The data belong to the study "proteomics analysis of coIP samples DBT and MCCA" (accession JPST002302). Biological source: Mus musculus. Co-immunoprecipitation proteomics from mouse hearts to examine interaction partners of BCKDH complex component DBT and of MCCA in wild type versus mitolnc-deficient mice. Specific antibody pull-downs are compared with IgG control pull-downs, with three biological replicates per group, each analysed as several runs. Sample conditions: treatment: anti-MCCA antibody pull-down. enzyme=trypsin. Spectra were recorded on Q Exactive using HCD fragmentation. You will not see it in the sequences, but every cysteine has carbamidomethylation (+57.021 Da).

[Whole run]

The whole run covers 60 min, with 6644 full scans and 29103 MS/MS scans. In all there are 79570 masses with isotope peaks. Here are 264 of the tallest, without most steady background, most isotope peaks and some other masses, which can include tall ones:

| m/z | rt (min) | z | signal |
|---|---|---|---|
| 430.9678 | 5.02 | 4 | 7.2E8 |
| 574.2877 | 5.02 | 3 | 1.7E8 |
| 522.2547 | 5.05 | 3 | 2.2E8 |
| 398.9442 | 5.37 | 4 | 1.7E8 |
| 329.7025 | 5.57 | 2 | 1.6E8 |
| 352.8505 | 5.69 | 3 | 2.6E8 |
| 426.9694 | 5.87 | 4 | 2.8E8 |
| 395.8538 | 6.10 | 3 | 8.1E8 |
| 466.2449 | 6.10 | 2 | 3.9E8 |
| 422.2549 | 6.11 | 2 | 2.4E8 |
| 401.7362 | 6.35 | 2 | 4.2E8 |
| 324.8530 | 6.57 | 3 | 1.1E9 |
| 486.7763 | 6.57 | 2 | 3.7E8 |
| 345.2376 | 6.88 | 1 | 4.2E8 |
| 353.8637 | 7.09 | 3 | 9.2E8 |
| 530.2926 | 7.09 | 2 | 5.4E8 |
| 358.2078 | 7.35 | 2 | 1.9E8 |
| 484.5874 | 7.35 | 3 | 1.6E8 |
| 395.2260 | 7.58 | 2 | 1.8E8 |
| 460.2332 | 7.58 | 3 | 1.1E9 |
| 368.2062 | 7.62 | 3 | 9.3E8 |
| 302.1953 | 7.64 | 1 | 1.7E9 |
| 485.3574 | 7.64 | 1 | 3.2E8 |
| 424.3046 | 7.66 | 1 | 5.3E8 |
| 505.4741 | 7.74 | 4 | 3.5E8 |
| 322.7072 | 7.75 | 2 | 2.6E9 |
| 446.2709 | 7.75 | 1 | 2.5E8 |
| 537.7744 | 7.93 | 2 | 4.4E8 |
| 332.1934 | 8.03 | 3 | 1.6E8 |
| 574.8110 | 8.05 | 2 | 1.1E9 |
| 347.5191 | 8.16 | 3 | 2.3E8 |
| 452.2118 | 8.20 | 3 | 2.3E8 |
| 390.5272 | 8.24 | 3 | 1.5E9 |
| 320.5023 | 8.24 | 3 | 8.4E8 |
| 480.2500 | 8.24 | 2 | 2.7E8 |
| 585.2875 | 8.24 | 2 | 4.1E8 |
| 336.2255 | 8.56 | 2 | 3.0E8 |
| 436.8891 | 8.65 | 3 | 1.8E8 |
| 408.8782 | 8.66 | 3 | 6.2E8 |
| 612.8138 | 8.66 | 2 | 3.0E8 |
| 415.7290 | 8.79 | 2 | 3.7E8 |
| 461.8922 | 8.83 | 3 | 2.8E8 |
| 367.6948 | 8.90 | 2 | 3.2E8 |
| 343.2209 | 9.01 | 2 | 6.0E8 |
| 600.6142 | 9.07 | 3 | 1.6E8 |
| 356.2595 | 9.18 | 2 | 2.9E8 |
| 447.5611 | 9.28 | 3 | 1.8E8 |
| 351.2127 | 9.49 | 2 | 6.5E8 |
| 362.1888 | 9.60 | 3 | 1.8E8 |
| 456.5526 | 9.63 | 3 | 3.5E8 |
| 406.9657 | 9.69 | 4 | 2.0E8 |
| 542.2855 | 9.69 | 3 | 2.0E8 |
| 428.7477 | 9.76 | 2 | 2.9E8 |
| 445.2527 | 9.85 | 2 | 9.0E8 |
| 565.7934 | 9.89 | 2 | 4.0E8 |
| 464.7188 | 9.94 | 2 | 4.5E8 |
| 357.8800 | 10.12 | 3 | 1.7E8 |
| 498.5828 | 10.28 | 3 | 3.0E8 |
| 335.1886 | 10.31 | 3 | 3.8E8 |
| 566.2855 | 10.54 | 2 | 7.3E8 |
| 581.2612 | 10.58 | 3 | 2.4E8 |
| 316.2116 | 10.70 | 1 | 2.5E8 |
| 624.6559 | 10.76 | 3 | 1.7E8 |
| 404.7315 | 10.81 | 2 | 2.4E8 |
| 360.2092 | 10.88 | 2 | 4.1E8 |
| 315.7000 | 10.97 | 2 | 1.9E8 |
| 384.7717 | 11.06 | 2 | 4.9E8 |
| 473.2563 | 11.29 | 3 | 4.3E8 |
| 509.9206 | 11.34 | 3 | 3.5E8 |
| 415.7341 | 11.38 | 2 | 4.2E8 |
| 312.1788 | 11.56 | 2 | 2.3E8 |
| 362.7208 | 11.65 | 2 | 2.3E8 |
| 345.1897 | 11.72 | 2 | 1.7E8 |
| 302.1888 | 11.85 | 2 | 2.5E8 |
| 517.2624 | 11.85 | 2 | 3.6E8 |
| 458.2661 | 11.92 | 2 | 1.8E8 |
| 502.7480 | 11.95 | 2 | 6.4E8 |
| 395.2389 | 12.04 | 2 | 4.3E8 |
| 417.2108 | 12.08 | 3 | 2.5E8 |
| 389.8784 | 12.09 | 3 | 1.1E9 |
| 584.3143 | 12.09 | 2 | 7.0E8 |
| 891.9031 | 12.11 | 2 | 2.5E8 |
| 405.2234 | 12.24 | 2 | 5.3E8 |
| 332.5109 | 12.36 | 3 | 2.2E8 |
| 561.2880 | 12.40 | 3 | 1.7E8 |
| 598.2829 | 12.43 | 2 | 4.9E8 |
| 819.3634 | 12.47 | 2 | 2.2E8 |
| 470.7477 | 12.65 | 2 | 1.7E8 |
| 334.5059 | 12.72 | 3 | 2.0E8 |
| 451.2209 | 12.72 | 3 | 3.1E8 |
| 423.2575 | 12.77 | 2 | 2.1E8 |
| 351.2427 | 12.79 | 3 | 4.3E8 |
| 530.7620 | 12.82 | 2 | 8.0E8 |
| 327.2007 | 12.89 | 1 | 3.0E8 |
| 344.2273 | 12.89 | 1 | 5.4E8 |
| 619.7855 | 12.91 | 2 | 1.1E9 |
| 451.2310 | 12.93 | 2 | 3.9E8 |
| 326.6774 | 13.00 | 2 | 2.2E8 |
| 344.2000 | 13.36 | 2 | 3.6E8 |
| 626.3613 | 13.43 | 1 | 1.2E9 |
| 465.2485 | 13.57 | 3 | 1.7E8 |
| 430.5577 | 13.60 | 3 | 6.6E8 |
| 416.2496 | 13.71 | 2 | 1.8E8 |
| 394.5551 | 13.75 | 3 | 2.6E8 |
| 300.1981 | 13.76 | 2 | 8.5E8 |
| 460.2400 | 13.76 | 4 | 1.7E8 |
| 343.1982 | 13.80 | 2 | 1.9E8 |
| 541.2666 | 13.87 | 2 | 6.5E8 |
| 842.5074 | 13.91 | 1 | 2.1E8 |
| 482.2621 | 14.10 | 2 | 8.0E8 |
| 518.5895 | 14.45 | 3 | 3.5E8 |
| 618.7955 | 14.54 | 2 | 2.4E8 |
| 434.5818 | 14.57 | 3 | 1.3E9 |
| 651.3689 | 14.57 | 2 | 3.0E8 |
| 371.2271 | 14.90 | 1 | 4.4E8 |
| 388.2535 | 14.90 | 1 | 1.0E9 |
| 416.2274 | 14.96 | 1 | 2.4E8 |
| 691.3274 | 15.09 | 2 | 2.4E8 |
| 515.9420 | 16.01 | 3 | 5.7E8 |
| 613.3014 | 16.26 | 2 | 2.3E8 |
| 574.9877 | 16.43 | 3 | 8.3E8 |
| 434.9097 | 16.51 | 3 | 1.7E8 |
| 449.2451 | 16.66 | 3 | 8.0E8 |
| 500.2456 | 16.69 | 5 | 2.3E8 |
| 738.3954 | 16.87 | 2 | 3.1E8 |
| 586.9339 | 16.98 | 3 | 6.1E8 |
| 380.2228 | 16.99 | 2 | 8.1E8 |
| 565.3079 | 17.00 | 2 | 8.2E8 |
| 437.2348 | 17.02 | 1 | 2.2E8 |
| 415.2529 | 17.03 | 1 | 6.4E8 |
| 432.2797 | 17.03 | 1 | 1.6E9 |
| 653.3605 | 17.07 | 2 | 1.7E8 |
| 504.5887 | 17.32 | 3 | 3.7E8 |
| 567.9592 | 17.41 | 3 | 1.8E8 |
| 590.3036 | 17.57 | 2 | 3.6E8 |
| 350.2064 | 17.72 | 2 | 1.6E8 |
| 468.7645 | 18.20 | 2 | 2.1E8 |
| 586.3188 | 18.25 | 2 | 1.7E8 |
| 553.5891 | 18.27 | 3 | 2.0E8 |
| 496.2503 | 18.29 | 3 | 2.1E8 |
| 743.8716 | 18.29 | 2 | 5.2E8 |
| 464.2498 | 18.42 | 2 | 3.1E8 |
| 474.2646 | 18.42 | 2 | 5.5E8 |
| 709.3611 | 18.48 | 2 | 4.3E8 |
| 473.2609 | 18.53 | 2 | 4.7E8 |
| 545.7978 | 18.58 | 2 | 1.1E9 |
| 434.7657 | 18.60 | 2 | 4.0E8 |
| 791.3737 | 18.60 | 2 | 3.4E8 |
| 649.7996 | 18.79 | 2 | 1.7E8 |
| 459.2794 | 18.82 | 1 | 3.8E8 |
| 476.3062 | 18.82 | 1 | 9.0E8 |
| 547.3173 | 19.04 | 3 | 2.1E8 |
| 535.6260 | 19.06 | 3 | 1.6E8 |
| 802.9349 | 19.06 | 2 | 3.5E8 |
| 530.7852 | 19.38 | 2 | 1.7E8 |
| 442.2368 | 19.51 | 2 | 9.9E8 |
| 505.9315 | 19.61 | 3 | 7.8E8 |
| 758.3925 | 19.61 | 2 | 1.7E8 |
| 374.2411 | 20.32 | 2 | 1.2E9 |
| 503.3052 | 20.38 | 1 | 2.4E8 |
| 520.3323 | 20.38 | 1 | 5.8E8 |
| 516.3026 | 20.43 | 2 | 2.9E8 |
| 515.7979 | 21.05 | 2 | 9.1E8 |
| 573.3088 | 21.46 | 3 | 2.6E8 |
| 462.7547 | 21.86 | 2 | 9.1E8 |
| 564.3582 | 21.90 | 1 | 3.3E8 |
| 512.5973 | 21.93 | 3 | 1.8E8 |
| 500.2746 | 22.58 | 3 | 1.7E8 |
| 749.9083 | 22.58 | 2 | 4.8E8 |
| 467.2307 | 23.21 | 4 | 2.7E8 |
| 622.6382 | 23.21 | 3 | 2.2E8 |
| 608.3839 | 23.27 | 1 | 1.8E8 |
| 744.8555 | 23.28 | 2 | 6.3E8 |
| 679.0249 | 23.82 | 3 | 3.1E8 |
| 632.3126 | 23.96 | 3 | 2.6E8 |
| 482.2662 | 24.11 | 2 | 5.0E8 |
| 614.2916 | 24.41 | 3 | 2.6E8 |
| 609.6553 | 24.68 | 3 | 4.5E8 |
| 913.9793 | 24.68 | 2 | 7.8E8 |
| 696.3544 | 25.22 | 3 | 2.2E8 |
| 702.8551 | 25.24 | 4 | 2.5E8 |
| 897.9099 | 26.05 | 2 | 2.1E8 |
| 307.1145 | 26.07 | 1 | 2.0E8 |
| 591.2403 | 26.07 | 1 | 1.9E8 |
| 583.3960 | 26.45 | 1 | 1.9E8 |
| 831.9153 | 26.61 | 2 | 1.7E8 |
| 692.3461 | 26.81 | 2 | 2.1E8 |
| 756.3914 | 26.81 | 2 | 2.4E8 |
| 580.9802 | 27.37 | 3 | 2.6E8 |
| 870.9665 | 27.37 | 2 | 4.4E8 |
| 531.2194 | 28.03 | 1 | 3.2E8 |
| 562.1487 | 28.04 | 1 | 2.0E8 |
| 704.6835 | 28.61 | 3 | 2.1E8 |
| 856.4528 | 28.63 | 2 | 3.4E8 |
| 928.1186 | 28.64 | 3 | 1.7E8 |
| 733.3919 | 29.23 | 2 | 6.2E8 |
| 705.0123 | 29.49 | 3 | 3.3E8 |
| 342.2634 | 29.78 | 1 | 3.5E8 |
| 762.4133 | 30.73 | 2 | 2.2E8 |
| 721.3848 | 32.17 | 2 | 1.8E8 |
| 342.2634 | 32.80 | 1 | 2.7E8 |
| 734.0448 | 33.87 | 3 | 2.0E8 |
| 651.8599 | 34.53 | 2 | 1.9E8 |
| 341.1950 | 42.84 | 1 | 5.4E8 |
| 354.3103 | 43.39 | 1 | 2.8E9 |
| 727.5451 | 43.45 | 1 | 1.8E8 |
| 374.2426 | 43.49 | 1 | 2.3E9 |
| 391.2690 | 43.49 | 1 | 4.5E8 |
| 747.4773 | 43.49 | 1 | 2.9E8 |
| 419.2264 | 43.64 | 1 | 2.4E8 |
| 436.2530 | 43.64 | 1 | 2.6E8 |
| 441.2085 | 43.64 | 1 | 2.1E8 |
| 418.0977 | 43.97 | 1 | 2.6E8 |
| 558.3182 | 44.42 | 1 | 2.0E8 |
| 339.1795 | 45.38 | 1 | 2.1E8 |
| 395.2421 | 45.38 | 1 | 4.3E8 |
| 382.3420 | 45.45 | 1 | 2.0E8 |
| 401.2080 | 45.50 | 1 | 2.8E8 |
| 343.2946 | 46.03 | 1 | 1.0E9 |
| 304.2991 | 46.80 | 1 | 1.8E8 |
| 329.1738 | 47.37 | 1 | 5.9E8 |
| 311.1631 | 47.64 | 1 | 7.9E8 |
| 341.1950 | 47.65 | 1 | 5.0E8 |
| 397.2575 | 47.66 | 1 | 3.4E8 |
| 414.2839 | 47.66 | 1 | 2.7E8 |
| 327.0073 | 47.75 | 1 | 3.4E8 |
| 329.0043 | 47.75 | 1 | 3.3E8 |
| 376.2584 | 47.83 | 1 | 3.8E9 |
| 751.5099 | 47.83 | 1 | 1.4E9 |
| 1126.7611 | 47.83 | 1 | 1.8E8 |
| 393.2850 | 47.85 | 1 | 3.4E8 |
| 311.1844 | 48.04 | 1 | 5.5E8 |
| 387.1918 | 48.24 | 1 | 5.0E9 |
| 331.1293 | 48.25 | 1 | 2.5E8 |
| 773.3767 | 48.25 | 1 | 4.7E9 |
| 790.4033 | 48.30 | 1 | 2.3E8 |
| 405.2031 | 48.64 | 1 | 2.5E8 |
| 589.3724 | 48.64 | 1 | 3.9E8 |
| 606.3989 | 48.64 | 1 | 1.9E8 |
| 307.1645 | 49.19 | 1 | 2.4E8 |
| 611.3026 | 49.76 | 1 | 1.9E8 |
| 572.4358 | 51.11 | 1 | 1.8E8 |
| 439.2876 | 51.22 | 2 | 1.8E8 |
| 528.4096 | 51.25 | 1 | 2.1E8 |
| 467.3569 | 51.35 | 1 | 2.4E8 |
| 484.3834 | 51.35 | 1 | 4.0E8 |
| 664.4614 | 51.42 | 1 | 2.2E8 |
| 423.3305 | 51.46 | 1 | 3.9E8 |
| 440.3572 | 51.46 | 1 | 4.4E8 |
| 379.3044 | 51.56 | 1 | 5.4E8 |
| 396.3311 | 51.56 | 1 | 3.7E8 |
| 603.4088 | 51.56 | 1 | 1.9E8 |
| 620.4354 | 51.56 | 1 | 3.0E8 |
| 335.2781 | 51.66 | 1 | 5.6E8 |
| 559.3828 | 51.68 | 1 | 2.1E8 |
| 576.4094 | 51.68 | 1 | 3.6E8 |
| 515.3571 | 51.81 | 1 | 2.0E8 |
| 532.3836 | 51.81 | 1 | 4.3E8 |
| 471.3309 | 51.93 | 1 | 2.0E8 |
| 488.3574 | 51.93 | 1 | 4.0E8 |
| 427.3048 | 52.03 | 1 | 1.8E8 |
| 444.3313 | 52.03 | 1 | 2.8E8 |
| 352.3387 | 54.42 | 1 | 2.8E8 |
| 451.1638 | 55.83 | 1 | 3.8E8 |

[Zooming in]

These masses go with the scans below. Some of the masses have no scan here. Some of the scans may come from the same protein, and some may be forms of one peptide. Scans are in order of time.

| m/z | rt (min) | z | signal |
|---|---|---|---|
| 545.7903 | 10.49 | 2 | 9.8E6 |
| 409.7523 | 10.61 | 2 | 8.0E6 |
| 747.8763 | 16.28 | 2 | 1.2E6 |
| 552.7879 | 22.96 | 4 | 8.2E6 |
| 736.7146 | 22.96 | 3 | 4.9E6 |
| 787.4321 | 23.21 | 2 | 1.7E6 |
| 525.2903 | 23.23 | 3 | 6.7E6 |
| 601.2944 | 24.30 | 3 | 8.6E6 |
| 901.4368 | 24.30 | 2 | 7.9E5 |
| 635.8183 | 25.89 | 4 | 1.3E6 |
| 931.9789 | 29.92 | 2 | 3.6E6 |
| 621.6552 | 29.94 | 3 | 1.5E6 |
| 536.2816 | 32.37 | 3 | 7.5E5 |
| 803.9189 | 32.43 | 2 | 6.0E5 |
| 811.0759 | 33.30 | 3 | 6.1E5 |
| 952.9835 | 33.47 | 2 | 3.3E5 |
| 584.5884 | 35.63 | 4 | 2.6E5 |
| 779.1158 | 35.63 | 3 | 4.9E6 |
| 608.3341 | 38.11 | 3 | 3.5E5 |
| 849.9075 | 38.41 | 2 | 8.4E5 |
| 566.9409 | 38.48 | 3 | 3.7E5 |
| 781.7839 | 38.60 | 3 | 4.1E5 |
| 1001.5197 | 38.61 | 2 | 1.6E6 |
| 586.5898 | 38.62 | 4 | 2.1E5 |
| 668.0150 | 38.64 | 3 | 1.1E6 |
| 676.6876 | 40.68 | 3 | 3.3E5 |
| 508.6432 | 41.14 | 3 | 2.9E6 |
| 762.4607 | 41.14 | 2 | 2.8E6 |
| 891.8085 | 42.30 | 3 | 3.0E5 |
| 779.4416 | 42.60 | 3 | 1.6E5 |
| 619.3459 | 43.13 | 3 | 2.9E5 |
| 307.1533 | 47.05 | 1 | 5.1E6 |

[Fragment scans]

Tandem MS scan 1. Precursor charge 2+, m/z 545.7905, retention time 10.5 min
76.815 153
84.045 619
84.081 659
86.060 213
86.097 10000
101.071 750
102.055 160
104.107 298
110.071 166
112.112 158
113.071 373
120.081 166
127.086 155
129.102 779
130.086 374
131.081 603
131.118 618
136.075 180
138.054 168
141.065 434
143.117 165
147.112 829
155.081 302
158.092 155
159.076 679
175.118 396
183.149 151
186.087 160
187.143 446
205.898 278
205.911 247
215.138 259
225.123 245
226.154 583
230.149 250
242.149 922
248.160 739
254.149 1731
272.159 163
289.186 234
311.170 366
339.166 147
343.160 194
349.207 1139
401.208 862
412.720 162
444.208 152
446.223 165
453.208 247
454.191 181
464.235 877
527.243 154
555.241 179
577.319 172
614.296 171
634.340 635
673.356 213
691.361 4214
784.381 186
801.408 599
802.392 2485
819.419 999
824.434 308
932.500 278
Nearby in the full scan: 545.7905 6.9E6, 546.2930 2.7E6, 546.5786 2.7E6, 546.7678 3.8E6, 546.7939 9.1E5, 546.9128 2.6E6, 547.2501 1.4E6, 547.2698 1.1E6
Top hit: GTIQGGLDTTK (confidence 99%)
From: Perilipin-4 (Plin4, O88492)
Identified fragments: Imm-L/I (86.097); y7 (691.361); y8-NH3 (802.392); b3-H2O (254.149); y3 (349.207); y8 (819.419); int(IQ) (242.149); y4 (464.235); y8-H2O++ (401.208); y1 (147.112); y1-H2O (129.102); Imm-Q (101.071); y2 (248.160); b2 (159.076); Imm-K-NH3 (84.081); y6 (634.340); Imm-Q-NH3 (84.045); a2 (131.081); y8-H2O (801.408); int(TI-CO) (187.143); b2-H2O (141.065); y1-NH3 (130.086); y9 (932.500); int(TI) (215.138); y2-H2O (230.149); y7-H2O (673.356); int(GGLD) (343.160); y5 (577.319); y4-H2O (446.223); b3 (272.159); int(QG) (186.087); int(QG-CO) (158.092)

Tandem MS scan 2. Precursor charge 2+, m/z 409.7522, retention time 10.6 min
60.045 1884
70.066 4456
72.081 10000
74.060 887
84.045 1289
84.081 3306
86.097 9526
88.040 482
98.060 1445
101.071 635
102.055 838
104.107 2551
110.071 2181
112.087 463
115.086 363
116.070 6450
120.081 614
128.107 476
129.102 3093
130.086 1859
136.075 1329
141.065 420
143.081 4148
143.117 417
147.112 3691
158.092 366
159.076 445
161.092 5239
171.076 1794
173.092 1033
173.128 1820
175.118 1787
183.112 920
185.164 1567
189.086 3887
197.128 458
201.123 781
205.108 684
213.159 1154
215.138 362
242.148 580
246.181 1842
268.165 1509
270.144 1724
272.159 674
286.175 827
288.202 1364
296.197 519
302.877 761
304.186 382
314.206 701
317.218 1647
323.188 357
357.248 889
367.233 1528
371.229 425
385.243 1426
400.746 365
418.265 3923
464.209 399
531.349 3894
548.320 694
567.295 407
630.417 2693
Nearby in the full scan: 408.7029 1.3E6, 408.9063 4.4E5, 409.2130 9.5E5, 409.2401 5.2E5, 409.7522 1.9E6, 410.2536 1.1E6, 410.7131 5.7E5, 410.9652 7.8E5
Top hit: STVITAVK (confidence 99%)
From: Cullin-associated NEDD8-dissociated protein 2 (Cand2, Q6ZQ73)
Identified fragments: Imm-V (72.081); Imm-L/I (86.097); a2 (161.092); y4 (418.265); y5 (531.349); b2 (189.086); y1 (147.112); Imm-K-NH3 (84.081); y1-H2O (129.102); y6 (630.417); a1 (60.045); y1-NH3 (130.086); y2 (246.181); b2-H2O (171.076); b3-H2O (270.144); y3 (317.218); int(VI-CO) (185.164); int(ITA-H2O) (268.165); int(VITA) (385.243); int(VI) (213.159); int(TA) (173.092); Imm-T (74.060); int(ITA) (286.175); y4-NH3++ (201.123); int(TVI) (314.206); int(TAV) (272.159); int(TVI-H2O) (296.197); int(IT-H2O) (197.128); prec-H2O++ (400.746); int(IT) (215.138)

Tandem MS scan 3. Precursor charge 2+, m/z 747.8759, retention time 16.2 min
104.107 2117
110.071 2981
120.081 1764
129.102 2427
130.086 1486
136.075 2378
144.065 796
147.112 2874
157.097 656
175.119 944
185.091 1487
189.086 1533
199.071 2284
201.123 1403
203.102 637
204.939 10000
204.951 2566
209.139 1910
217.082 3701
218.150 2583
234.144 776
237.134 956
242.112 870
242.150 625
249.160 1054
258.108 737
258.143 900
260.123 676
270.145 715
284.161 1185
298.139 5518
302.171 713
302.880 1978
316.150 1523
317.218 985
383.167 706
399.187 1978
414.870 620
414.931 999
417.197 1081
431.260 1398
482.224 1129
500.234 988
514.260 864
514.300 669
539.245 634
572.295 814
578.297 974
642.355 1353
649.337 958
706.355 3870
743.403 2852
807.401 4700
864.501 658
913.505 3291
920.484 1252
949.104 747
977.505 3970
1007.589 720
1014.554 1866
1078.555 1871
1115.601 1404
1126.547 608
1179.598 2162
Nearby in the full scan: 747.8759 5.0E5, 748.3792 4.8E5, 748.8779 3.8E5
Top hit: DTVTTGLTGAM[Oxidation]NVAK (confidence 99%)
From: Perilipin-4 (Plin4, O88492)
Identified fragments: b3-H2O (298.139); y8 (807.401); y10 (977.505); y7 (706.355); b2 (217.082); y10-CH4SO (913.505); y1 (147.112); y8-CH4SO (743.403); y2 (218.150); y1-H2O (129.102); b2-H2O (199.071); y12 (1179.598); b4-H2O (399.187); y11 (1078.555); y11-CH4SO (1014.554); a2 (189.086); b3 (316.150); int(TT-H2O) (185.091); y1-NH3 (130.086); y12-CH4SO (1115.601); y2-NH3 (201.123); y4 (431.260); y7-CH4SO (642.355); y9 (920.484); int(TVT-H2O) (284.161); b4 (417.197); b5-H2O (500.234); y3 (317.218); y5 (578.297); y6 (649.337); int(TTG-H2O) (242.112); int(TVT) (302.171); int(TTG) (260.123); y5-CH4SO (514.300); int(TT) (203.102)

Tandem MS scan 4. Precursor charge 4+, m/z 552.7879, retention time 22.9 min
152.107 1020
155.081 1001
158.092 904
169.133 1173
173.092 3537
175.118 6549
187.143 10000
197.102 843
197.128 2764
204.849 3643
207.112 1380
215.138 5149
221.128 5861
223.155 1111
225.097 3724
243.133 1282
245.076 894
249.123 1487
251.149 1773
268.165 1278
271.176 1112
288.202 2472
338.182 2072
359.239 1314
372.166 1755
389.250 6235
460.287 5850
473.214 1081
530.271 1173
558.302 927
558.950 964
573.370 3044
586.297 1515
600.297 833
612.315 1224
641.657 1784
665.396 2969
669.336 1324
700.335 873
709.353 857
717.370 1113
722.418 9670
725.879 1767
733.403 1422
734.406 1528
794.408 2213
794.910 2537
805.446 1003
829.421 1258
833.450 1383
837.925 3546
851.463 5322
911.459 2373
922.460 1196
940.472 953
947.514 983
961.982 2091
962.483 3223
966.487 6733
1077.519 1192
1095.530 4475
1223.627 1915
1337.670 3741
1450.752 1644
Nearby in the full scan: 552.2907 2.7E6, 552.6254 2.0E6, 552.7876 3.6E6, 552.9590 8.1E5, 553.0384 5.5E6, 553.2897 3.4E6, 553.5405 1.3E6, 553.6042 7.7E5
Top hit: ATLTFSHLNKEDEGLYTIR (confidence 99%)
From: Myomesin-1 (Myom1, Q62234)
Identified fragments: int(TL-CO) (187.143); y6 (722.418); y8 (966.487); y1 (175.118); y3 (389.250); int(TF-CO) (221.128); y7 (851.463); int(TL) (215.138); y9 (1095.530); y11 (1337.670); int(SH) (225.097); y14++ (837.925); b2 (173.092); y16++ 13C (962.483); y5 (665.396); int(TL-H2O) (197.128); y13++ 13C (794.910); y2 (288.202); y15++ (911.459); y13++ (794.408); y16++ (961.982); int(SHL) (338.182); y10 (1223.627); y16+++ (641.657); int(HL) (251.149); y12++ (725.879); int(FSH) (372.166); y12 (1450.752); int(TF) (249.123); y7-H2O (833.450); y11++ (669.336); b3-H2O (268.165); y10++ (612.315); y9-H2O (1077.519); y12-NH3++ (717.370); y2-NH3 (271.176); int(HL-CO) (223.155); int(TFSH) (473.214); b2-H2O (155.081); y14+++ (558.950); y1-NH3 (158.092); int(ED) (245.076); int(SH-CO) (197.102)

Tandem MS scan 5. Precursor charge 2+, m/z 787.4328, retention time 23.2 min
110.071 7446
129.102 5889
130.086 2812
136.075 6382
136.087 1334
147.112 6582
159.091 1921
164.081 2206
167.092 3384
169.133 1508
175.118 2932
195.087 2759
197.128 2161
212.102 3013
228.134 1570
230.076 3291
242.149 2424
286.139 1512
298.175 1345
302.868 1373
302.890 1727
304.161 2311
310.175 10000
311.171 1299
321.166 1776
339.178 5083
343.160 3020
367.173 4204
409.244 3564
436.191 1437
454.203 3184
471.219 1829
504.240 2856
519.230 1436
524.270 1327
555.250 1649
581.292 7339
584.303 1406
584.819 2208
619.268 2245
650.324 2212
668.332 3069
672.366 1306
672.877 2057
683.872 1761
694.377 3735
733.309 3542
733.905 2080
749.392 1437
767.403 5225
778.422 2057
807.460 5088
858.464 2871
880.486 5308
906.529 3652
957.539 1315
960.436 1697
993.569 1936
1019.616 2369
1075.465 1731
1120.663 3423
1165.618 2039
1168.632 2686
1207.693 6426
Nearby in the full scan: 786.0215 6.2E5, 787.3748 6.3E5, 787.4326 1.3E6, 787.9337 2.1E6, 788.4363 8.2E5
Top hit: ATGHSTLVLIGDVYK (confidence 99%)
From: Myomesin-1 (Myom1, Q62234)
Identified fragments: y2 (310.175); Imm-H (110.071); y5 (581.292); y1 (147.112); y11 (1207.693); Imm-Y (136.075); y1-H2O (129.102); b9 (880.486); b8 (767.403); y7 (807.460); a4 (339.178); b4 (367.173); y6 (694.377); y8 (906.529); y3 (409.244); y10 (1120.663); int(GH-CO) (167.092); b5 (454.203); b7 (668.332); b3-H2O (212.102); y1-NH3 (130.086); int(GH) (195.087); y9 (1019.616); b7-H2O (650.324); y12++ (672.877); prec-H2O++ (778.422); b12 (1165.618); b10 (993.569); b6 (555.250); int(IGD) (286.139); b5-H2O (436.191); b8-H2O (749.392); y4 (524.270)

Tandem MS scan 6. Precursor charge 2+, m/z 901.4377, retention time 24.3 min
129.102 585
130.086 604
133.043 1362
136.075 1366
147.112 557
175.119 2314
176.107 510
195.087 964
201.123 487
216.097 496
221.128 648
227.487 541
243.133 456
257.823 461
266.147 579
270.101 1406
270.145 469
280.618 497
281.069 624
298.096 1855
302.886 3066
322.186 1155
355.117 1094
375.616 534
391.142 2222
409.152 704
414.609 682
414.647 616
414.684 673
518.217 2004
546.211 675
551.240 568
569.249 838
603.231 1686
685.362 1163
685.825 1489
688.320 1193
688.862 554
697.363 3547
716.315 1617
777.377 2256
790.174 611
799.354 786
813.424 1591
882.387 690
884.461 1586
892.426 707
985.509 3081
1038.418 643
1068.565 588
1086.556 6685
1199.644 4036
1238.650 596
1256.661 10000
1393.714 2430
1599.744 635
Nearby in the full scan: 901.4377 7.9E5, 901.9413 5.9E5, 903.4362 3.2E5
Top hit: FTCHGLTTAQSYIFR (confidence 99%)
From: Myomesin-1 (Myom1, Q62234)
Identified fragments: y11 (1256.661); y9 (1086.556); y10 (1199.644); y12++ (697.363); y8 (985.509); y12 (1393.714); y1 (175.119); y13++ (777.377); b3-H2O (391.142); a4 (518.217); int(CH) (298.096); b5 (603.231); b6 (716.315); y6 (813.424); y7 (884.461); int(CH-CO) (270.101); Imm-Y (136.075); Imm-C(cam) (133.043); a6 (688.320); y5 (685.362); y2 (322.186); int(CHG) (355.117); int(HG) (195.087); b7-H2O (799.354); prec-H2O++ (892.426); b3 (409.152); b4 (546.211); a2 (221.128); y11-H2O (1238.650); int(QS) (216.097)

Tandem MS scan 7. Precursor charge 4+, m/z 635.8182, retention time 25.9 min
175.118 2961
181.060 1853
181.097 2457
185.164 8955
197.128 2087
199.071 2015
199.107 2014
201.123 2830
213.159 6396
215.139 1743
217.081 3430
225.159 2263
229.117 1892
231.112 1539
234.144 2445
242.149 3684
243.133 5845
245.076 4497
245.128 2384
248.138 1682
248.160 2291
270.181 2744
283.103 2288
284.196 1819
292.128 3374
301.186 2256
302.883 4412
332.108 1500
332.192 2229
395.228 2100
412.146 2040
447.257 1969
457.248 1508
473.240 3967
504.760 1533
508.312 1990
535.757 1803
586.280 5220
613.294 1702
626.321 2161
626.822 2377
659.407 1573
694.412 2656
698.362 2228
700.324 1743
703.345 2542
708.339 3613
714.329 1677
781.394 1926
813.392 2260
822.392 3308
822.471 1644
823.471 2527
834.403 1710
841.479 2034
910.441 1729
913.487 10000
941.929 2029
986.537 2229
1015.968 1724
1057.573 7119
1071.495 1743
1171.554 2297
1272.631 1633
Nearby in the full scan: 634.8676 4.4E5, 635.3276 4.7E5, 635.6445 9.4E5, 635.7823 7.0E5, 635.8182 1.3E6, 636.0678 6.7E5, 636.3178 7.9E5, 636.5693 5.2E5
Top hit: VAVIQFSEDSKM[Oxidation]EFPLNAHFSK (confidence 60%)
From: Collagen, type VI, alpha 3 (Col6a3, J3QQ16), if the peptide is right
Identified fragments: y8 (913.487); b3 (270.181); y6 (703.345); y2 (234.144); y16++ (941.929); b16-H2O++ (910.441); y11-CH4SO (1272.631); y8++ (457.248)

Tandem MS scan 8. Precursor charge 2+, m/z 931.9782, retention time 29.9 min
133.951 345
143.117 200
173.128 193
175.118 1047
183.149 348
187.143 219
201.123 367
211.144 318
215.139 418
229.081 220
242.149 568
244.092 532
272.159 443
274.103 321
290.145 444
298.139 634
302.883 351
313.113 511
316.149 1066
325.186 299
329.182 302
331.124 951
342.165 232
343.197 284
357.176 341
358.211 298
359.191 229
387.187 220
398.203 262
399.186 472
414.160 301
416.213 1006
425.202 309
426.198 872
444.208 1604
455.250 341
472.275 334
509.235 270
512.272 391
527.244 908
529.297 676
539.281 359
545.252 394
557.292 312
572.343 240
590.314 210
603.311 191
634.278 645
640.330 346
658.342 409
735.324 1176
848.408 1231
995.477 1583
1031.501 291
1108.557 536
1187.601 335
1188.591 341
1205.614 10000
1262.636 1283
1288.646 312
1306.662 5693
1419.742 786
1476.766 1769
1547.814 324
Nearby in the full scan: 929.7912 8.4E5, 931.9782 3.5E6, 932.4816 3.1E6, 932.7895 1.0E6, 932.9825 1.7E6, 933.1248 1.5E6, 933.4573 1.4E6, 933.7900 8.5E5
Top hit: LSDAGITPLFLTSQEDR (confidence 99%)
From: Collagen, type VI, alpha 3 (Col6a3, J3QQ16)
Identified fragments: y10 (1205.614); y11 (1306.662); y13 (1476.766); b5 (444.208); y8 (995.477); y7 (848.408); y6 (735.324); b3 (316.149); y1 (175.118); a5 (416.213); int(SDAG) (331.124); b5-H2O (426.198); y12 (1419.742); a6 (529.297); y5 (634.278); b3-H2O (298.139); int(AGI) (242.149); y9 (1108.557); int(DAG) (244.092); y2 (290.145); int(GIT) (272.159); int(IT) (215.139); b7 (658.342); b2 (201.123); b6-H2O (539.281); int(PL-CO) (183.149); b7-H2O (640.330); int(DAGI) (357.176); y10-NH3 (1188.591); y10-H2O (1187.601); y14 (1547.814); int(SDA) (274.103); int(PL) (211.144); b6 (557.292); y11-H2O (1288.646); int(PLF) (358.211); int(AGIT) (343.197); int(PLFLT) (572.343); a4 (359.191); b4 (387.187); int(IT-CO) (187.143); a2 (173.128); y10++ (603.311)

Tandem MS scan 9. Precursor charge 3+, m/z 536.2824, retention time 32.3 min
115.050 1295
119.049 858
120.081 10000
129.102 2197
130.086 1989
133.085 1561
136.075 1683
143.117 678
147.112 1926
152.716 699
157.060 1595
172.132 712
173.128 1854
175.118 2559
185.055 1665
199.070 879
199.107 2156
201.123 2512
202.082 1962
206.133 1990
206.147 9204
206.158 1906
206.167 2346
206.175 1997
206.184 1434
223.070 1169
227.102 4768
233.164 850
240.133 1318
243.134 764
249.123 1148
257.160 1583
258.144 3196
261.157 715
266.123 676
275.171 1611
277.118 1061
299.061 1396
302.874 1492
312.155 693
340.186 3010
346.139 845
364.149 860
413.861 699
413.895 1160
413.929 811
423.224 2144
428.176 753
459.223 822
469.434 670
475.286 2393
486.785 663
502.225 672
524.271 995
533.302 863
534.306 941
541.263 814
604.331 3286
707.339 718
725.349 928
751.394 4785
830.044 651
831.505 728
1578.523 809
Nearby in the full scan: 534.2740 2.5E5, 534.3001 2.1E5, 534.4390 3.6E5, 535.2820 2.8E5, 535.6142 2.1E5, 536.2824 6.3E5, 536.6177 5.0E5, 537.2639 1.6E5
Top hit: SNPELTTLFESIQK (confidence 99%)
From: Cullin-associated NEDD8-dissociated protein 2 (Cand2, Q6ZQ73)
Identified fragments: Imm-F (120.081); y6 (751.394); y5 (604.331); y2-NH3 (258.144); int(PEL) (340.186); y4 (475.286); y1-H2O (129.102); y1-NH3 (130.086); b2 (202.082); y1 (147.112); b2-NH3 (185.055); y2 (275.171); y2-H2O (257.160); b7-H2O (725.349); int(FES) (364.149); int(FES-H2O) (346.139); b5 (541.263); b4 (428.176)

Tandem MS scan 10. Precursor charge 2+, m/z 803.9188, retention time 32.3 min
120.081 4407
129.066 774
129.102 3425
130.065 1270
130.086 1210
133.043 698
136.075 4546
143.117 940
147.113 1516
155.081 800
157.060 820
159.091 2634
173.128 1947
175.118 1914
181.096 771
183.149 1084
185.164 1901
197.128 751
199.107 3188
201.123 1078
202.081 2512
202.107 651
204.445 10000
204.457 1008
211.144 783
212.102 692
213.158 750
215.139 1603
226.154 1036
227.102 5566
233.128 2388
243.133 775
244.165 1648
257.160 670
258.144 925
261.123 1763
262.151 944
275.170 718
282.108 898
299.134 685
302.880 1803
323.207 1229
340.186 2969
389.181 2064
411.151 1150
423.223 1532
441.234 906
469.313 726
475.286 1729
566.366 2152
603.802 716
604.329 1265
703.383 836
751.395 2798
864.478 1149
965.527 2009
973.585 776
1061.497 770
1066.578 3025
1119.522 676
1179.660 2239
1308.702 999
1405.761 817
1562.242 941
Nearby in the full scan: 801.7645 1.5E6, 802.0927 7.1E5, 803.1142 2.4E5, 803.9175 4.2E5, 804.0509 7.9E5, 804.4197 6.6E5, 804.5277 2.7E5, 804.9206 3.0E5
The same neutral mass as scan 9, in a different charge state and at about the same time. Recurring here: scan 9's b2, y1, y2, y4, y5 and y6.
Top hit: SNPELTTLFESIQK (confidence 99%)
From: Cullin-associated NEDD8-dissociated protein 2 (Cand2, Q6ZQ73)
Identified fragments: Imm-F (120.081); y1-H2O (129.102); y9 (1066.578); int(PEL) (340.186); y6 (751.395); b2 (202.081); y10 (1179.660); y8 (965.527); y4 (475.286); y1 (147.113); y5 (604.329); y1-NH3 (130.086); b4-NH3 (411.151); y7 (864.478); y11 (1308.702); y2-NH3 (258.144); int(PELT) (441.234); b3-NH3 (282.108); y12++ (703.383); y12 (1405.761); y2 (275.170); b3 (299.134); y2-H2O (257.160)

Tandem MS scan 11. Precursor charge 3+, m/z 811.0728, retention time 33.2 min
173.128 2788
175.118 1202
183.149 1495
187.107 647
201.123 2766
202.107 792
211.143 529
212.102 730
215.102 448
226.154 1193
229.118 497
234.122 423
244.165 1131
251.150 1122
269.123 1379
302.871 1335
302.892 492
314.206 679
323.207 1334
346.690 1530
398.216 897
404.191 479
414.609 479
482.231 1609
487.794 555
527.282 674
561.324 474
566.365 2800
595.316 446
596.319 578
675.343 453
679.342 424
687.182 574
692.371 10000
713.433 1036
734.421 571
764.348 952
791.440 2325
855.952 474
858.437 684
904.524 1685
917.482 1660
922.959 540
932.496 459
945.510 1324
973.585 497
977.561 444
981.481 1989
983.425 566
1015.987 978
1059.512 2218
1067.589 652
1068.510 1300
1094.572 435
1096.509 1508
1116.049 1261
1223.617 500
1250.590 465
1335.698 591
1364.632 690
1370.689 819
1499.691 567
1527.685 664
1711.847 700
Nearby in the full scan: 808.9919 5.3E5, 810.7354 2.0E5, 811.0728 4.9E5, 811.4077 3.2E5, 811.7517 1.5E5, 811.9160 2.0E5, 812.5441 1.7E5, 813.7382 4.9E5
Top hit: SLLSGEETGSLPGNYLVPIYSGR with a sodium ion in place of a proton (+21.982 Da) (unlocalised) (confidence 90%)
From: Myomesin-1 (Myom1, Q62234)
Identified fragments: y6 (692.371); a2 (173.128); b2 (201.123); y7 (791.440); y20++ (1059.512); y8 (904.524); y4 (482.231); y6++ (346.690); b11 (1096.509); int(LP-CO) (183.149); int(PGN) (269.123); a11 (1068.510); y21++ (1116.049); y1 (175.118); y19++ (1015.987); b14 (1364.632); b3 (314.206); b15 (1527.685); y9 (1067.589); y12 (1335.698); a15 (1499.691); b10 (983.425); y17++ (922.959); int(LP) (211.143); b13 (1250.590); y6-NH3 (675.343); y5 (595.316)

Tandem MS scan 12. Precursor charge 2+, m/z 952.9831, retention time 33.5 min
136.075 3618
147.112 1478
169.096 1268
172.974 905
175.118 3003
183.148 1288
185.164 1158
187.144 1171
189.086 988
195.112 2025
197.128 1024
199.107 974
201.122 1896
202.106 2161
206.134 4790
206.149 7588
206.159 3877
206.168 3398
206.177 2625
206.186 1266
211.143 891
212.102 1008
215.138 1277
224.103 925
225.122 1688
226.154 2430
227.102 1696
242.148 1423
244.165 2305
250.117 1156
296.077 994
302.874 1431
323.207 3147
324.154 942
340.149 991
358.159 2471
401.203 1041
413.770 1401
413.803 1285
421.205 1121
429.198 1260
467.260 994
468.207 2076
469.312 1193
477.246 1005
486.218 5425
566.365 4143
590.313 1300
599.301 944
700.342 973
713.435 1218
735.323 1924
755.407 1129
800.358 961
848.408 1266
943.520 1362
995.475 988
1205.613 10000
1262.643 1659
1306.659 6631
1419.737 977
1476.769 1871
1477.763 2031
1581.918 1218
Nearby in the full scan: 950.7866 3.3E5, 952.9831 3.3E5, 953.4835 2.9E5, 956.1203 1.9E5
Against scan 8, this peptide measures about 42.01 Da heavier. The peaks in common include scan 8's y1, y6, y7, y8, y10, y11, y12 and y13. Moved by the same mass: that scan's b3 to 358.159, b4 to 429.198, b5 to 486.218, b6 to 599.301, b7 to 700.342.
Top hit: [Acetyl]-LSDAGITPLFLTSQEDR (confidence 85%)
From: Collagen, type VI, alpha 3 (Col6a3, J3QQ16)
Identified fragments: y10 (1205.613); y11 (1306.659); b5 (486.218); y1 (175.118); b3 (358.159); b5-H2O (468.207); y13 13C (1477.763); y6 (735.323); y13 (1476.769); b2-H2O (225.122); int(AGI) (242.148); a2 (215.138); y7 (848.408); b4 (429.198); a4 (401.203); b3-H2O (340.149); y8 (995.475); y12 (1419.737); b7 (700.342); b6 (599.301)

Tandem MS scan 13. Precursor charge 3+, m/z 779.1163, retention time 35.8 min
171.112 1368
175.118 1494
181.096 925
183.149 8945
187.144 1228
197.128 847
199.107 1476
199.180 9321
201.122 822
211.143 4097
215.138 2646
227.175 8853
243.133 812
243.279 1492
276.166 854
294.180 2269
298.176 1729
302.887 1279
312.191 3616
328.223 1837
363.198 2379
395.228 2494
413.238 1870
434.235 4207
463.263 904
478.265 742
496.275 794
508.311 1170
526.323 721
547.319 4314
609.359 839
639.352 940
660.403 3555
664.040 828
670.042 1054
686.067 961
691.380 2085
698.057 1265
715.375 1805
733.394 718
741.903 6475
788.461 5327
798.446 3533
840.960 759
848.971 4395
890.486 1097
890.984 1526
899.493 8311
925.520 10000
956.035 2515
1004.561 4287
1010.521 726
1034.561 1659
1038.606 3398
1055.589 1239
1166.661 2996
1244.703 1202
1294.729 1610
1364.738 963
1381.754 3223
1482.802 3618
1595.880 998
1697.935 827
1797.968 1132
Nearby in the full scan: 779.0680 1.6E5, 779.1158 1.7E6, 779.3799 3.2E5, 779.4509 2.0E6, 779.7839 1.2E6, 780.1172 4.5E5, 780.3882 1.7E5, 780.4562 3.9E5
Top hit: LLTPITTLTSQQIHQILASTR (confidence 99%)
From: Collagen, type VI, alpha 3 (Col6a3, J3QQ16)
Identified fragments: y8 (925.520); a2 (199.180); int(PI-CO) (183.149); b2 (227.175); y16++ (899.493); y13++ (741.903); y7 (788.461); y15++ (848.971); y5 (547.319); y18++ (1004.561); y4 (434.235); int(PI) (211.143); y13 (1482.802); int(LTP) (312.191); y6 (660.403); y14++ (798.446); y9 (1038.606); y12 (1381.754); y10 (1166.661); int(LT) (215.138); y17++ (956.035); y3 (363.198); int(LTP-H2O) (294.180); y12++ (691.380); int(TPIT) (413.238); b3 (328.223); y11 (1294.729); y16-NH3++ (890.984); y1 (175.118); int(TP) (199.107); int(TP-CO) (171.112); int(LT-CO) (187.144); y16 (1797.968); y16-H2O++ (890.486); y18+++ (670.042); y14 (1595.880); y12-NH3 (1364.738); y11-NH3++ (639.352); int(TP-H2O) (181.096); y8++ (463.263); y2 (276.166); int(LT-H2O) (197.128); int(PITTL) (526.323); y13-NH3++ (733.394)

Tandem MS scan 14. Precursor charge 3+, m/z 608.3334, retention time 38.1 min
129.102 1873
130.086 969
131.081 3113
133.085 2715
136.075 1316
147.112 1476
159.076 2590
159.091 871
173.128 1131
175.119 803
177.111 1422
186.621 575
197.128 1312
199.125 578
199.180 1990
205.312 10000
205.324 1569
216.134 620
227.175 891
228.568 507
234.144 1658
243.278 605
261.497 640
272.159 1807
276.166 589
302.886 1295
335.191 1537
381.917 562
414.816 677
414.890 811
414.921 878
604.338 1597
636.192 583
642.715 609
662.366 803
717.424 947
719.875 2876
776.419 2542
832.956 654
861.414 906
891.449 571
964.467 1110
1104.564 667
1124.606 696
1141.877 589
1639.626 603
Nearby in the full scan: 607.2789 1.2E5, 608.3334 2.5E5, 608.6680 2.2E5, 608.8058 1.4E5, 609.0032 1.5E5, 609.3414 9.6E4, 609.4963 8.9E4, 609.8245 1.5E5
Top hit: SALLDSIQNLQVALTSK with a sodium ion in place of a proton (+21.982 Da); the site is not settled (confidence 40%)
From: Collagen, type VI, alpha 3 (Col6a3, J3QQ16), if the peptide is right
Identified fragments: a2 (131.081); y13++ (719.875); b2 (159.076); y14++ (776.419); y1-H2O (129.102); b3 (272.159); y2 (234.144); y3 (335.191); y1 (147.112); b9 (964.467); y1-NH3 (130.086); y15++ (832.956); y2-H2O (216.134)

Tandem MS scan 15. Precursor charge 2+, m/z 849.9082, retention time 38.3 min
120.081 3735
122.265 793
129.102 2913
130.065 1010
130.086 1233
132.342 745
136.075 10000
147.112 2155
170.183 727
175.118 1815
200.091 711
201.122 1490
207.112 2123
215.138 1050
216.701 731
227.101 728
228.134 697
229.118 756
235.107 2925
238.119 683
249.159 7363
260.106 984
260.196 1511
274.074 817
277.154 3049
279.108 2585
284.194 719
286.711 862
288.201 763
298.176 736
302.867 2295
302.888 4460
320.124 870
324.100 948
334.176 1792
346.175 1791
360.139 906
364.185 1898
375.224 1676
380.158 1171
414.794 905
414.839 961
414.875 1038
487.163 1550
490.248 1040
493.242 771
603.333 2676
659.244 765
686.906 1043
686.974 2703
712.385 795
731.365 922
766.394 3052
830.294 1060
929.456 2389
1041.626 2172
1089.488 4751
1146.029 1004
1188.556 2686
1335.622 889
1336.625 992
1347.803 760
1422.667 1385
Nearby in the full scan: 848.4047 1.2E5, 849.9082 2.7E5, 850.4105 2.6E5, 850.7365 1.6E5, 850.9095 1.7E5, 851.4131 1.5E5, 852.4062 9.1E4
Top hit: LYSFVCYYLDDLK (confidence 99%)
From: Myomesin-1 (Myom1, Q62234)
Identified fragments: Imm-Y (136.075); a2 (249.159); y8 (1089.488); Imm-F (120.081); y6 (766.394); b2 (277.154); int(SF) (235.107); y1-H2O (129.102); y9 (1188.556); y5 (603.333); y7 (929.456); y1 (147.112); int(SF-CO) (207.112); b3 (364.185); int(SFV) (334.176); b3-H2O (346.175); y3 (375.224); int(CYY) (487.163); y2 (260.196); int(LD-CO) (201.122); y11 (1422.667); y1-NH3 (130.086); y4 (490.248); y10 13C (1336.625); int(VC) (260.106); int(CY) (324.100); y10 (1335.622); b4-H2O (493.242); int(LD) (229.118)

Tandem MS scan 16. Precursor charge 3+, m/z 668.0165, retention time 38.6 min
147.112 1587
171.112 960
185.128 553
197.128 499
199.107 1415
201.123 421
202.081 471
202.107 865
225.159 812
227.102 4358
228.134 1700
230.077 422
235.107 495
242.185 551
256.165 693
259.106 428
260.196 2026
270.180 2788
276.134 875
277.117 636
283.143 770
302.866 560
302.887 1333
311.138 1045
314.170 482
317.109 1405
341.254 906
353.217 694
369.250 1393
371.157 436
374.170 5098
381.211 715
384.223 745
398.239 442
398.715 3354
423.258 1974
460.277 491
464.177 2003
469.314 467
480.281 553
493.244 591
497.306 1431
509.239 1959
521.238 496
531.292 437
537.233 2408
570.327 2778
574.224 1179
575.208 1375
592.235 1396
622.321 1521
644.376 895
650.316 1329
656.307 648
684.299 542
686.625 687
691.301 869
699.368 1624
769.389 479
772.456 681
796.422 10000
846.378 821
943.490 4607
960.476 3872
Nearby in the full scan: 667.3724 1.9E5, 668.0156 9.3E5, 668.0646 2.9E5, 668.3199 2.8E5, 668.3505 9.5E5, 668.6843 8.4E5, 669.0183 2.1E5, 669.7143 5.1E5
Top hit: IGVVQFSNDVFPEFYLK (confidence 99%)
From: Collagen, type VI, alpha 3 (Col6a3, J3QQ16)
Identified fragments: y6 (796.422); int(FPE) (374.170); y7 (943.490); int(PE) (227.102); b9 (960.476); y6++ (398.715); b3 (270.180); y4 (570.327); int(PEFY) (537.233); y2 (260.196); int(FSND) (464.177); y3 (423.258); int(VQ) (228.134); y5 (699.368); y1 (147.112); b5 (497.306); int(PE-CO) (199.107); int(SND) (317.109); b4 (369.250); int(PEFYL) (650.316); int(FY) (311.138); b2 (171.112); a4 (341.254); b6 (644.376); int(QF) (276.134); int(FY-CO) (283.143); int(GVVQ) (384.223); int(GVV) (256.165); int(EF) (277.117); b5-NH3 (480.281); a3 (242.185); int(FPEF) (521.238); int(FS) (235.107); int(SN) (202.081); a5 (469.314); int(EF-H2O) (259.106); int(ND) (230.077)

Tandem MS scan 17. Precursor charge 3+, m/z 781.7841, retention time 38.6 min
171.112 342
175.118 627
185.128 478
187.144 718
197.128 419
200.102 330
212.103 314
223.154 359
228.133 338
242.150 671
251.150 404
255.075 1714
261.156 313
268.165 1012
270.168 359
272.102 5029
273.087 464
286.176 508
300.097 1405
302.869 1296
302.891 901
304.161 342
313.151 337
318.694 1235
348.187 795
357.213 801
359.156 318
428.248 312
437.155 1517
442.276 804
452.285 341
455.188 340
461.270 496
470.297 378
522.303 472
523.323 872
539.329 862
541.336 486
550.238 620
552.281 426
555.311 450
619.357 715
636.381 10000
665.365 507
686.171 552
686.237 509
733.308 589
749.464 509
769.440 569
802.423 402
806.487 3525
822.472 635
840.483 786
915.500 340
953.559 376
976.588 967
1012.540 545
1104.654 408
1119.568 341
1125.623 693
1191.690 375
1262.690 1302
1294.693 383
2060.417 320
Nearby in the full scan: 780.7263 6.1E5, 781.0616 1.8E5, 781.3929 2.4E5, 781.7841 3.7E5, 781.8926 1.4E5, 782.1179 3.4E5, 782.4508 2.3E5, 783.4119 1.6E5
Top hit: LATLAALDALAQSQGLGLPPPAVR (confidence 99%)
From: Cullin-associated NEDD8-dissociated protein 2 (Cand2, Q6ZQ73)
Identified fragments: y6 (636.381); y8 (806.487); y6++ (318.694); b3-H2O (268.165); y10 (976.588); b6-H2O (523.323); y5 (539.329); y4 (442.276); int(ATLA) (357.213); b9 (840.483); y6-NH3 (619.357); b9-H2O (822.472); y1 (175.118); b8 (769.440); y7 (749.464); b3 (286.176); b6 (541.336); b2 (185.128); y5-NH3 (522.303); y11 (1104.654); b5 (470.297); b10 (953.559); y12 (1191.690); y5++ (270.168); int(GL) (171.112); b5-H2O (452.285); int(GLG) (228.133); int(AQ) (200.102)

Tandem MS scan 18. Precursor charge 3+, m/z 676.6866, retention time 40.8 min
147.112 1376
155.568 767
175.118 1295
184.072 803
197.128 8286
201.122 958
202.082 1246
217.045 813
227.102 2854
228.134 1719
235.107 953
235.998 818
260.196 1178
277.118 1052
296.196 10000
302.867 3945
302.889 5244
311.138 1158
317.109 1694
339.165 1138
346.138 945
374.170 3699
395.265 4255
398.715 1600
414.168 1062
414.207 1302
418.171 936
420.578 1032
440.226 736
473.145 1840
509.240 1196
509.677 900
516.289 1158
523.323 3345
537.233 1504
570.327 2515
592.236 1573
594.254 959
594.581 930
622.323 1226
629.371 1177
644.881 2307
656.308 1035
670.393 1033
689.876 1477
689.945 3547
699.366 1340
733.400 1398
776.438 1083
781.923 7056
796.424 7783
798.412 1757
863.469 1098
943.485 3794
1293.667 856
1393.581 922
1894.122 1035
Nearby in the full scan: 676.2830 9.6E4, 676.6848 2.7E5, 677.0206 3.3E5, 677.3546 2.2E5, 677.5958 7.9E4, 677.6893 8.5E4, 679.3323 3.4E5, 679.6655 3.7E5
Compared with scan 16, the neutral mass is about 26.01 Da heavier. The peaks in common include that scan's y1, y2, y4, y5, y6, y6++ and y7. Moved by the same mass: that scan's b2 to 197.128, b3 to 296.196, b4 to 395.265, b5 to 523.323, b6 to 670.393.
Top hit: [Delta:H(2)C(2)]-IGVVQFSNDVFPEFYLK (confidence 90%)
From: Collagen, type VI, alpha 3 (Col6a3, J3QQ16)
Identified fragments: b3 (296.196); b2 (197.128); y6 (796.424); b4 (395.265); y7 (943.485); int(FPE) (374.170); b5 (523.323); y4 (570.327); int(SND) (317.109); y6++ (398.715); int(PEFY) (537.233); y1 (147.112); y5 (699.366); y2 (260.196); b6 (670.393)

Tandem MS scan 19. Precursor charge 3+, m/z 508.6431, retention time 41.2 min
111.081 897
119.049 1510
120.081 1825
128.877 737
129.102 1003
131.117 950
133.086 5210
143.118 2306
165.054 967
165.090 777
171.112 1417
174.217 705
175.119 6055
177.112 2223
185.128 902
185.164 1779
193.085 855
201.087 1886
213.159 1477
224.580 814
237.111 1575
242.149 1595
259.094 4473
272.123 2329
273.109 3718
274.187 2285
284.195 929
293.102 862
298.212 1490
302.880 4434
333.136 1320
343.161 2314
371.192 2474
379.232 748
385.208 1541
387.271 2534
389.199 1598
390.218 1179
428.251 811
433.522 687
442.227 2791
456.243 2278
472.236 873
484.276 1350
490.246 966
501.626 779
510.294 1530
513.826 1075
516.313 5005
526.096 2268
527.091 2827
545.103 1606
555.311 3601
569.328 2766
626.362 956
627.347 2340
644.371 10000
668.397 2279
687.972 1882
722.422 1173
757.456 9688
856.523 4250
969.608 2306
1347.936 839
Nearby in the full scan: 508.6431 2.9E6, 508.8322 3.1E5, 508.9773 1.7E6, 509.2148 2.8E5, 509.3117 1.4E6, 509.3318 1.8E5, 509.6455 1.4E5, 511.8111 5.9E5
Top hit: VAAEALLVLQELVR (confidence 99%)
From: Cullin-associated NEDD8-dissociated protein 2 (Cand2, Q6ZQ73)
Identified fragments: y5 (644.371); y6 (757.456); y1 (175.119); y4 (516.313); y7 (856.523); b6 (555.311); b5 (442.227); y3 (387.271); b4 (371.192); y5-NH3 (627.347); int(AAE) (272.123); int(AAEA) (343.161); a2 (143.118); y8 (969.608); y2 (274.187); b7 (668.397); int(AE) (201.087); int(LV-CO) (185.164); b3 (242.149); int(AEAL) (385.208); int(ALL) (298.212); int(LV) (213.159); b2 (171.112); int(LQEL) (484.276); y5-H2O (626.362); int(AL) (185.128); y6++ (379.232)

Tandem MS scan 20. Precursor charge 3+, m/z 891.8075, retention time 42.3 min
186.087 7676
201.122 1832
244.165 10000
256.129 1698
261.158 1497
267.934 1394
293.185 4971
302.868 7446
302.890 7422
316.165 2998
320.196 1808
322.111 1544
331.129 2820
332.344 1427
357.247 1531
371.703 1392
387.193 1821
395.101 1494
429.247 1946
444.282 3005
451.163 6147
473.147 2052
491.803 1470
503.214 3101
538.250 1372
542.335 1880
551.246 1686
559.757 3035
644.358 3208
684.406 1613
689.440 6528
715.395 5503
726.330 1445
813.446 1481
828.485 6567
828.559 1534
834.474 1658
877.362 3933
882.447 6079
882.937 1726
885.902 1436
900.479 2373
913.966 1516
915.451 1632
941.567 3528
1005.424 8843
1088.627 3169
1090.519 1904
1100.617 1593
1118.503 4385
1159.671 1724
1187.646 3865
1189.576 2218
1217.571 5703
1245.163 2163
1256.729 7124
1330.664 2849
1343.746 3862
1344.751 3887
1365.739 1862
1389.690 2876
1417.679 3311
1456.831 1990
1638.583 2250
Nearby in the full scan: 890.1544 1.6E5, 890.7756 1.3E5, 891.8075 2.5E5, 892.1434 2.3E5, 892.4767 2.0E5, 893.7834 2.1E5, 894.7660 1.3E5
Top hit: NANPSELEQIVLSPAFILAAESLPK and a sodium ion in place of a proton (+21.982 Da), position not fixed by the fragments (confidence 90%)
From: Collagen, type VI, alpha 3 (Col6a3, J3QQ16)
Identified fragments: y2 (244.165); b9 (1005.424); b2 (186.087); y12 (1256.729); y8 (828.485); b11 (1217.571); y7 (715.395); b10 (1118.503); b8 (877.362); y13 13C (1344.751); y22++ (1187.646); y13 (1343.746); y9 (941.567); b13 (1417.679); y6 (644.358); y10 (1088.627); y4 (444.282); int(PAF) (316.165); a13 (1389.690); b12 (1330.664); a11 (1189.576); y14 (1456.831); int(PAFI) (429.247); int(PAFIL) (542.335); int(LS) (201.122); y11 (1159.671); int(SPA) (256.129); y3 (357.247); int(FI) (261.158); b7 (726.330)

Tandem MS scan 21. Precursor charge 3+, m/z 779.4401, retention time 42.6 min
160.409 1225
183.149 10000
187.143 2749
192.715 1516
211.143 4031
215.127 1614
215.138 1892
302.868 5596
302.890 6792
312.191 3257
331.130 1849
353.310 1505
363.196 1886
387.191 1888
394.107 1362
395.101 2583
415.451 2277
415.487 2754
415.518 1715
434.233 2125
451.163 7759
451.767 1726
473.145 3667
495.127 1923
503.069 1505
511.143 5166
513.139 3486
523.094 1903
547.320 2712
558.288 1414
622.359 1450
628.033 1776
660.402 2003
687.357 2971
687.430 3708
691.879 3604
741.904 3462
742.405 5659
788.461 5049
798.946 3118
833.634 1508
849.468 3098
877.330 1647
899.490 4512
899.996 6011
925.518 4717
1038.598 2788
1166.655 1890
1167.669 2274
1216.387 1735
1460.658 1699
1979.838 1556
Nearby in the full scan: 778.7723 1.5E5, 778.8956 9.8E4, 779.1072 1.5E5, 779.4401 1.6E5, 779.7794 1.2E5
Against scan 13, this peptide measures about 0.97 Da heavier. Recurring here: that scan's y3, y4, y5, y6, y7, y8, y9 and y10. Moved by the same mass, divided by the ion's charge: scan 13's y12++ to 691.879, y13++ to 742.405, y14++ to 798.946, y15++ to 849.468, y16++ to 899.996.
Top hit: LLTPITTLTSQ[Deamidated]QIHQILASTR (confidence 85%); alternatively LLTPITTLTSQQ[Deamidated]IHQILASTR (confidence 10%)
These differ only in where the modification sits.
From: Collagen, type VI, alpha 3 (Col6a3, J3QQ16)
Identified fragments, assuming the first: y16++ (899.996); y13++ (742.405); y7 (788.461); y8 (925.518); y12++ (691.879); int(LTP) (312.191); y14++ (798.946); y15++ (849.468); y9 (1038.598); y5 (547.320); y4 (434.233); y6 (660.402); y10 (1166.655); y3 (363.196)

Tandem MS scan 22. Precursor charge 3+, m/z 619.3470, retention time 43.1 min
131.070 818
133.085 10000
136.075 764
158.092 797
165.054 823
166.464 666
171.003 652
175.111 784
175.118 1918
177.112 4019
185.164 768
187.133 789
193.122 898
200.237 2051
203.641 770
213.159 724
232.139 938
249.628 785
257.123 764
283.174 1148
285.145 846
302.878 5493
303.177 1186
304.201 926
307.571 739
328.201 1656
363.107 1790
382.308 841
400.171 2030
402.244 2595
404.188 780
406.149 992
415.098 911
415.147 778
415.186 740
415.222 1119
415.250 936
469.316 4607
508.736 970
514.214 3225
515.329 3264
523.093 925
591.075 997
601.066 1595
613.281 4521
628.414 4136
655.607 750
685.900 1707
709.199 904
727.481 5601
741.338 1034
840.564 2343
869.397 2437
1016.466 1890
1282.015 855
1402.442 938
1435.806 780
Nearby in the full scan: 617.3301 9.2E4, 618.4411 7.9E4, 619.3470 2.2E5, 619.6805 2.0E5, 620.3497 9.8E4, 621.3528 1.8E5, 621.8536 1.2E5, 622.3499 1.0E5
Top hit: [Acetyl]-IEDNVQQFLVLLVAGR (confidence 85%)
From: Collagen, type VI, alpha 3 (Col6a3, J3QQ16)
Identified fragments: y7 (727.481); b5 (613.281); y6 (628.414); y5 (515.329); b4 (514.214); y4 (402.244); b7 (869.397); y8 (840.564); b3 (400.171); y1 (175.118); b8 (1016.466); y3 (303.177); b6 (741.338); y2 (232.139); b2 (285.145); y1-NH3 (158.092)

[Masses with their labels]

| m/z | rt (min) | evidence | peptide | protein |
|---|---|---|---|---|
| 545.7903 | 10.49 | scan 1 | GTIQGGLDTTK | Plin4 |
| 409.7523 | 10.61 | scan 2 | STVITAVK | Cand2 |
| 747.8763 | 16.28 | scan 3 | DTVTTGLTGAM[Oxidation]NVAK | Plin4 |
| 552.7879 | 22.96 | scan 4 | ATLTFSHLNKEDEGLYTIR | Myom1 |
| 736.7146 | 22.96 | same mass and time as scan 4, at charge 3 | ATLTFSHLNKEDEGLYTIR | Myom1 |
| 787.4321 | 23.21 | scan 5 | ATGHSTLVLIGDVYK | Myom1 |
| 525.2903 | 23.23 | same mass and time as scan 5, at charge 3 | ATGHSTLVLIGDVYK | Myom1 |
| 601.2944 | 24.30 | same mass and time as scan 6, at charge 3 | FTCHGLTTAQSYIFR | Myom1 |
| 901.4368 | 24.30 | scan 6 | FTCHGLTTAQSYIFR | Myom1 |
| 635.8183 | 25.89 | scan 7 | VAVIQFSEDSKM[Oxidation]EFPLNAHFSK (uncertain) | Col6a3, if the peptide is right |
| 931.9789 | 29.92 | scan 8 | LSDAGITPLFLTSQEDR | Col6a3 |
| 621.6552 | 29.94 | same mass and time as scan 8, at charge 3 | LSDAGITPLFLTSQEDR | Col6a3 |
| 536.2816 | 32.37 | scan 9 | SNPELTTLFESIQK | Cand2 |
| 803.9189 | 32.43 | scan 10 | SNPELTTLFESIQK | Cand2 |
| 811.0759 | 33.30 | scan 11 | SLLSGEETGSLPGNYLVPIYSGR with a sodium ion in place of a proton (+21.982 Da); the site is not settled | Myom1 |
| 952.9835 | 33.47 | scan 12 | [Acetyl]-LSDAGITPLFLTSQEDR | Col6a3 |
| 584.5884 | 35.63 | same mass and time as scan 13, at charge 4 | LLTPITTLTSQQIHQILASTR | Col6a3 |
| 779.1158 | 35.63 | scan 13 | LLTPITTLTSQQIHQILASTR | Col6a3 |
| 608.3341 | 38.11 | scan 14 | SALLDSIQNLQVALTSK, carrying a sodium ion in place of a proton (+21.982 Da) at an undetermined site (only a guess) | Col6a3, if the peptide is right |
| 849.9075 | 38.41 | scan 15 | LYSFVCYYLDDLK | Myom1 |
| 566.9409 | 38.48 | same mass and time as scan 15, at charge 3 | LYSFVCYYLDDLK | Myom1 |
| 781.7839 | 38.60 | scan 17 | LATLAALDALAQSQGLGLPPPAVR | Cand2 |
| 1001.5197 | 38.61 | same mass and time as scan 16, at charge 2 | IGVVQFSNDVFPEFYLK | Col6a3 |
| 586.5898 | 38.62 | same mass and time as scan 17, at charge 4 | LATLAALDALAQSQGLGLPPPAVR | Cand2 |
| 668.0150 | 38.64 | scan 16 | IGVVQFSNDVFPEFYLK | Col6a3 |
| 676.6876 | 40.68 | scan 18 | [Delta:H(2)C(2)]-IGVVQFSNDVFPEFYLK | Col6a3 |
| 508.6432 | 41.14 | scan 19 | VAAEALLVLQELVR | Cand2 |
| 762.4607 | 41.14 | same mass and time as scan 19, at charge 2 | VAAEALLVLQELVR | Cand2 |
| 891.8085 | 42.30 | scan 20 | NANPSELEQIVLSPAFILAAESLPK with a sodium ion in place of a proton (+21.982 Da) (unlocalised) | Col6a3 |
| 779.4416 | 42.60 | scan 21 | LLTPITTLTSQ[Deamidated]QIHQILASTR (site uncertain) | Col6a3 |
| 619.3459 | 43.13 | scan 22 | [Acetyl]-IEDNVQQFLVLLVAGR | Col6a3 |
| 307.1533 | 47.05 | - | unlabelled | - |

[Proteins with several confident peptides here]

- Scans 1 and 3: 2 peptides of Perilipin-4 (Plin4, O88492). These scans cover residues 213-223 and 264-278 of its 1403 residues.
- Scans 2, 9, 10, 17 and 19: 4 peptides of Cullin-associated NEDD8-dissociated protein 2 (Cand2, Q6ZQ73). These scans cover residues 536-549, 669-692, 987-994 and 1208-1221 of its 1235 residues.
- Scans 4, 5, 6, 11 and 15: 5 peptides of Myomesin-1 (Myom1, Q62234). These scans cover residues 133-155, 445-463, 776-790, 1307-1321 and 1459-1471 of its 1667 residues.
- Scans 8, 12, 13, 16, 18, 20, 21 and 22: 5 peptides of Collagen, type VI, alpha 3 (Col6a3, J3QQ16). These scans cover residues 328-343, 369-393, 794-814, 865-881 and 1923-1939 of its 2677 residues. Scans 7 and 14 may belong here too.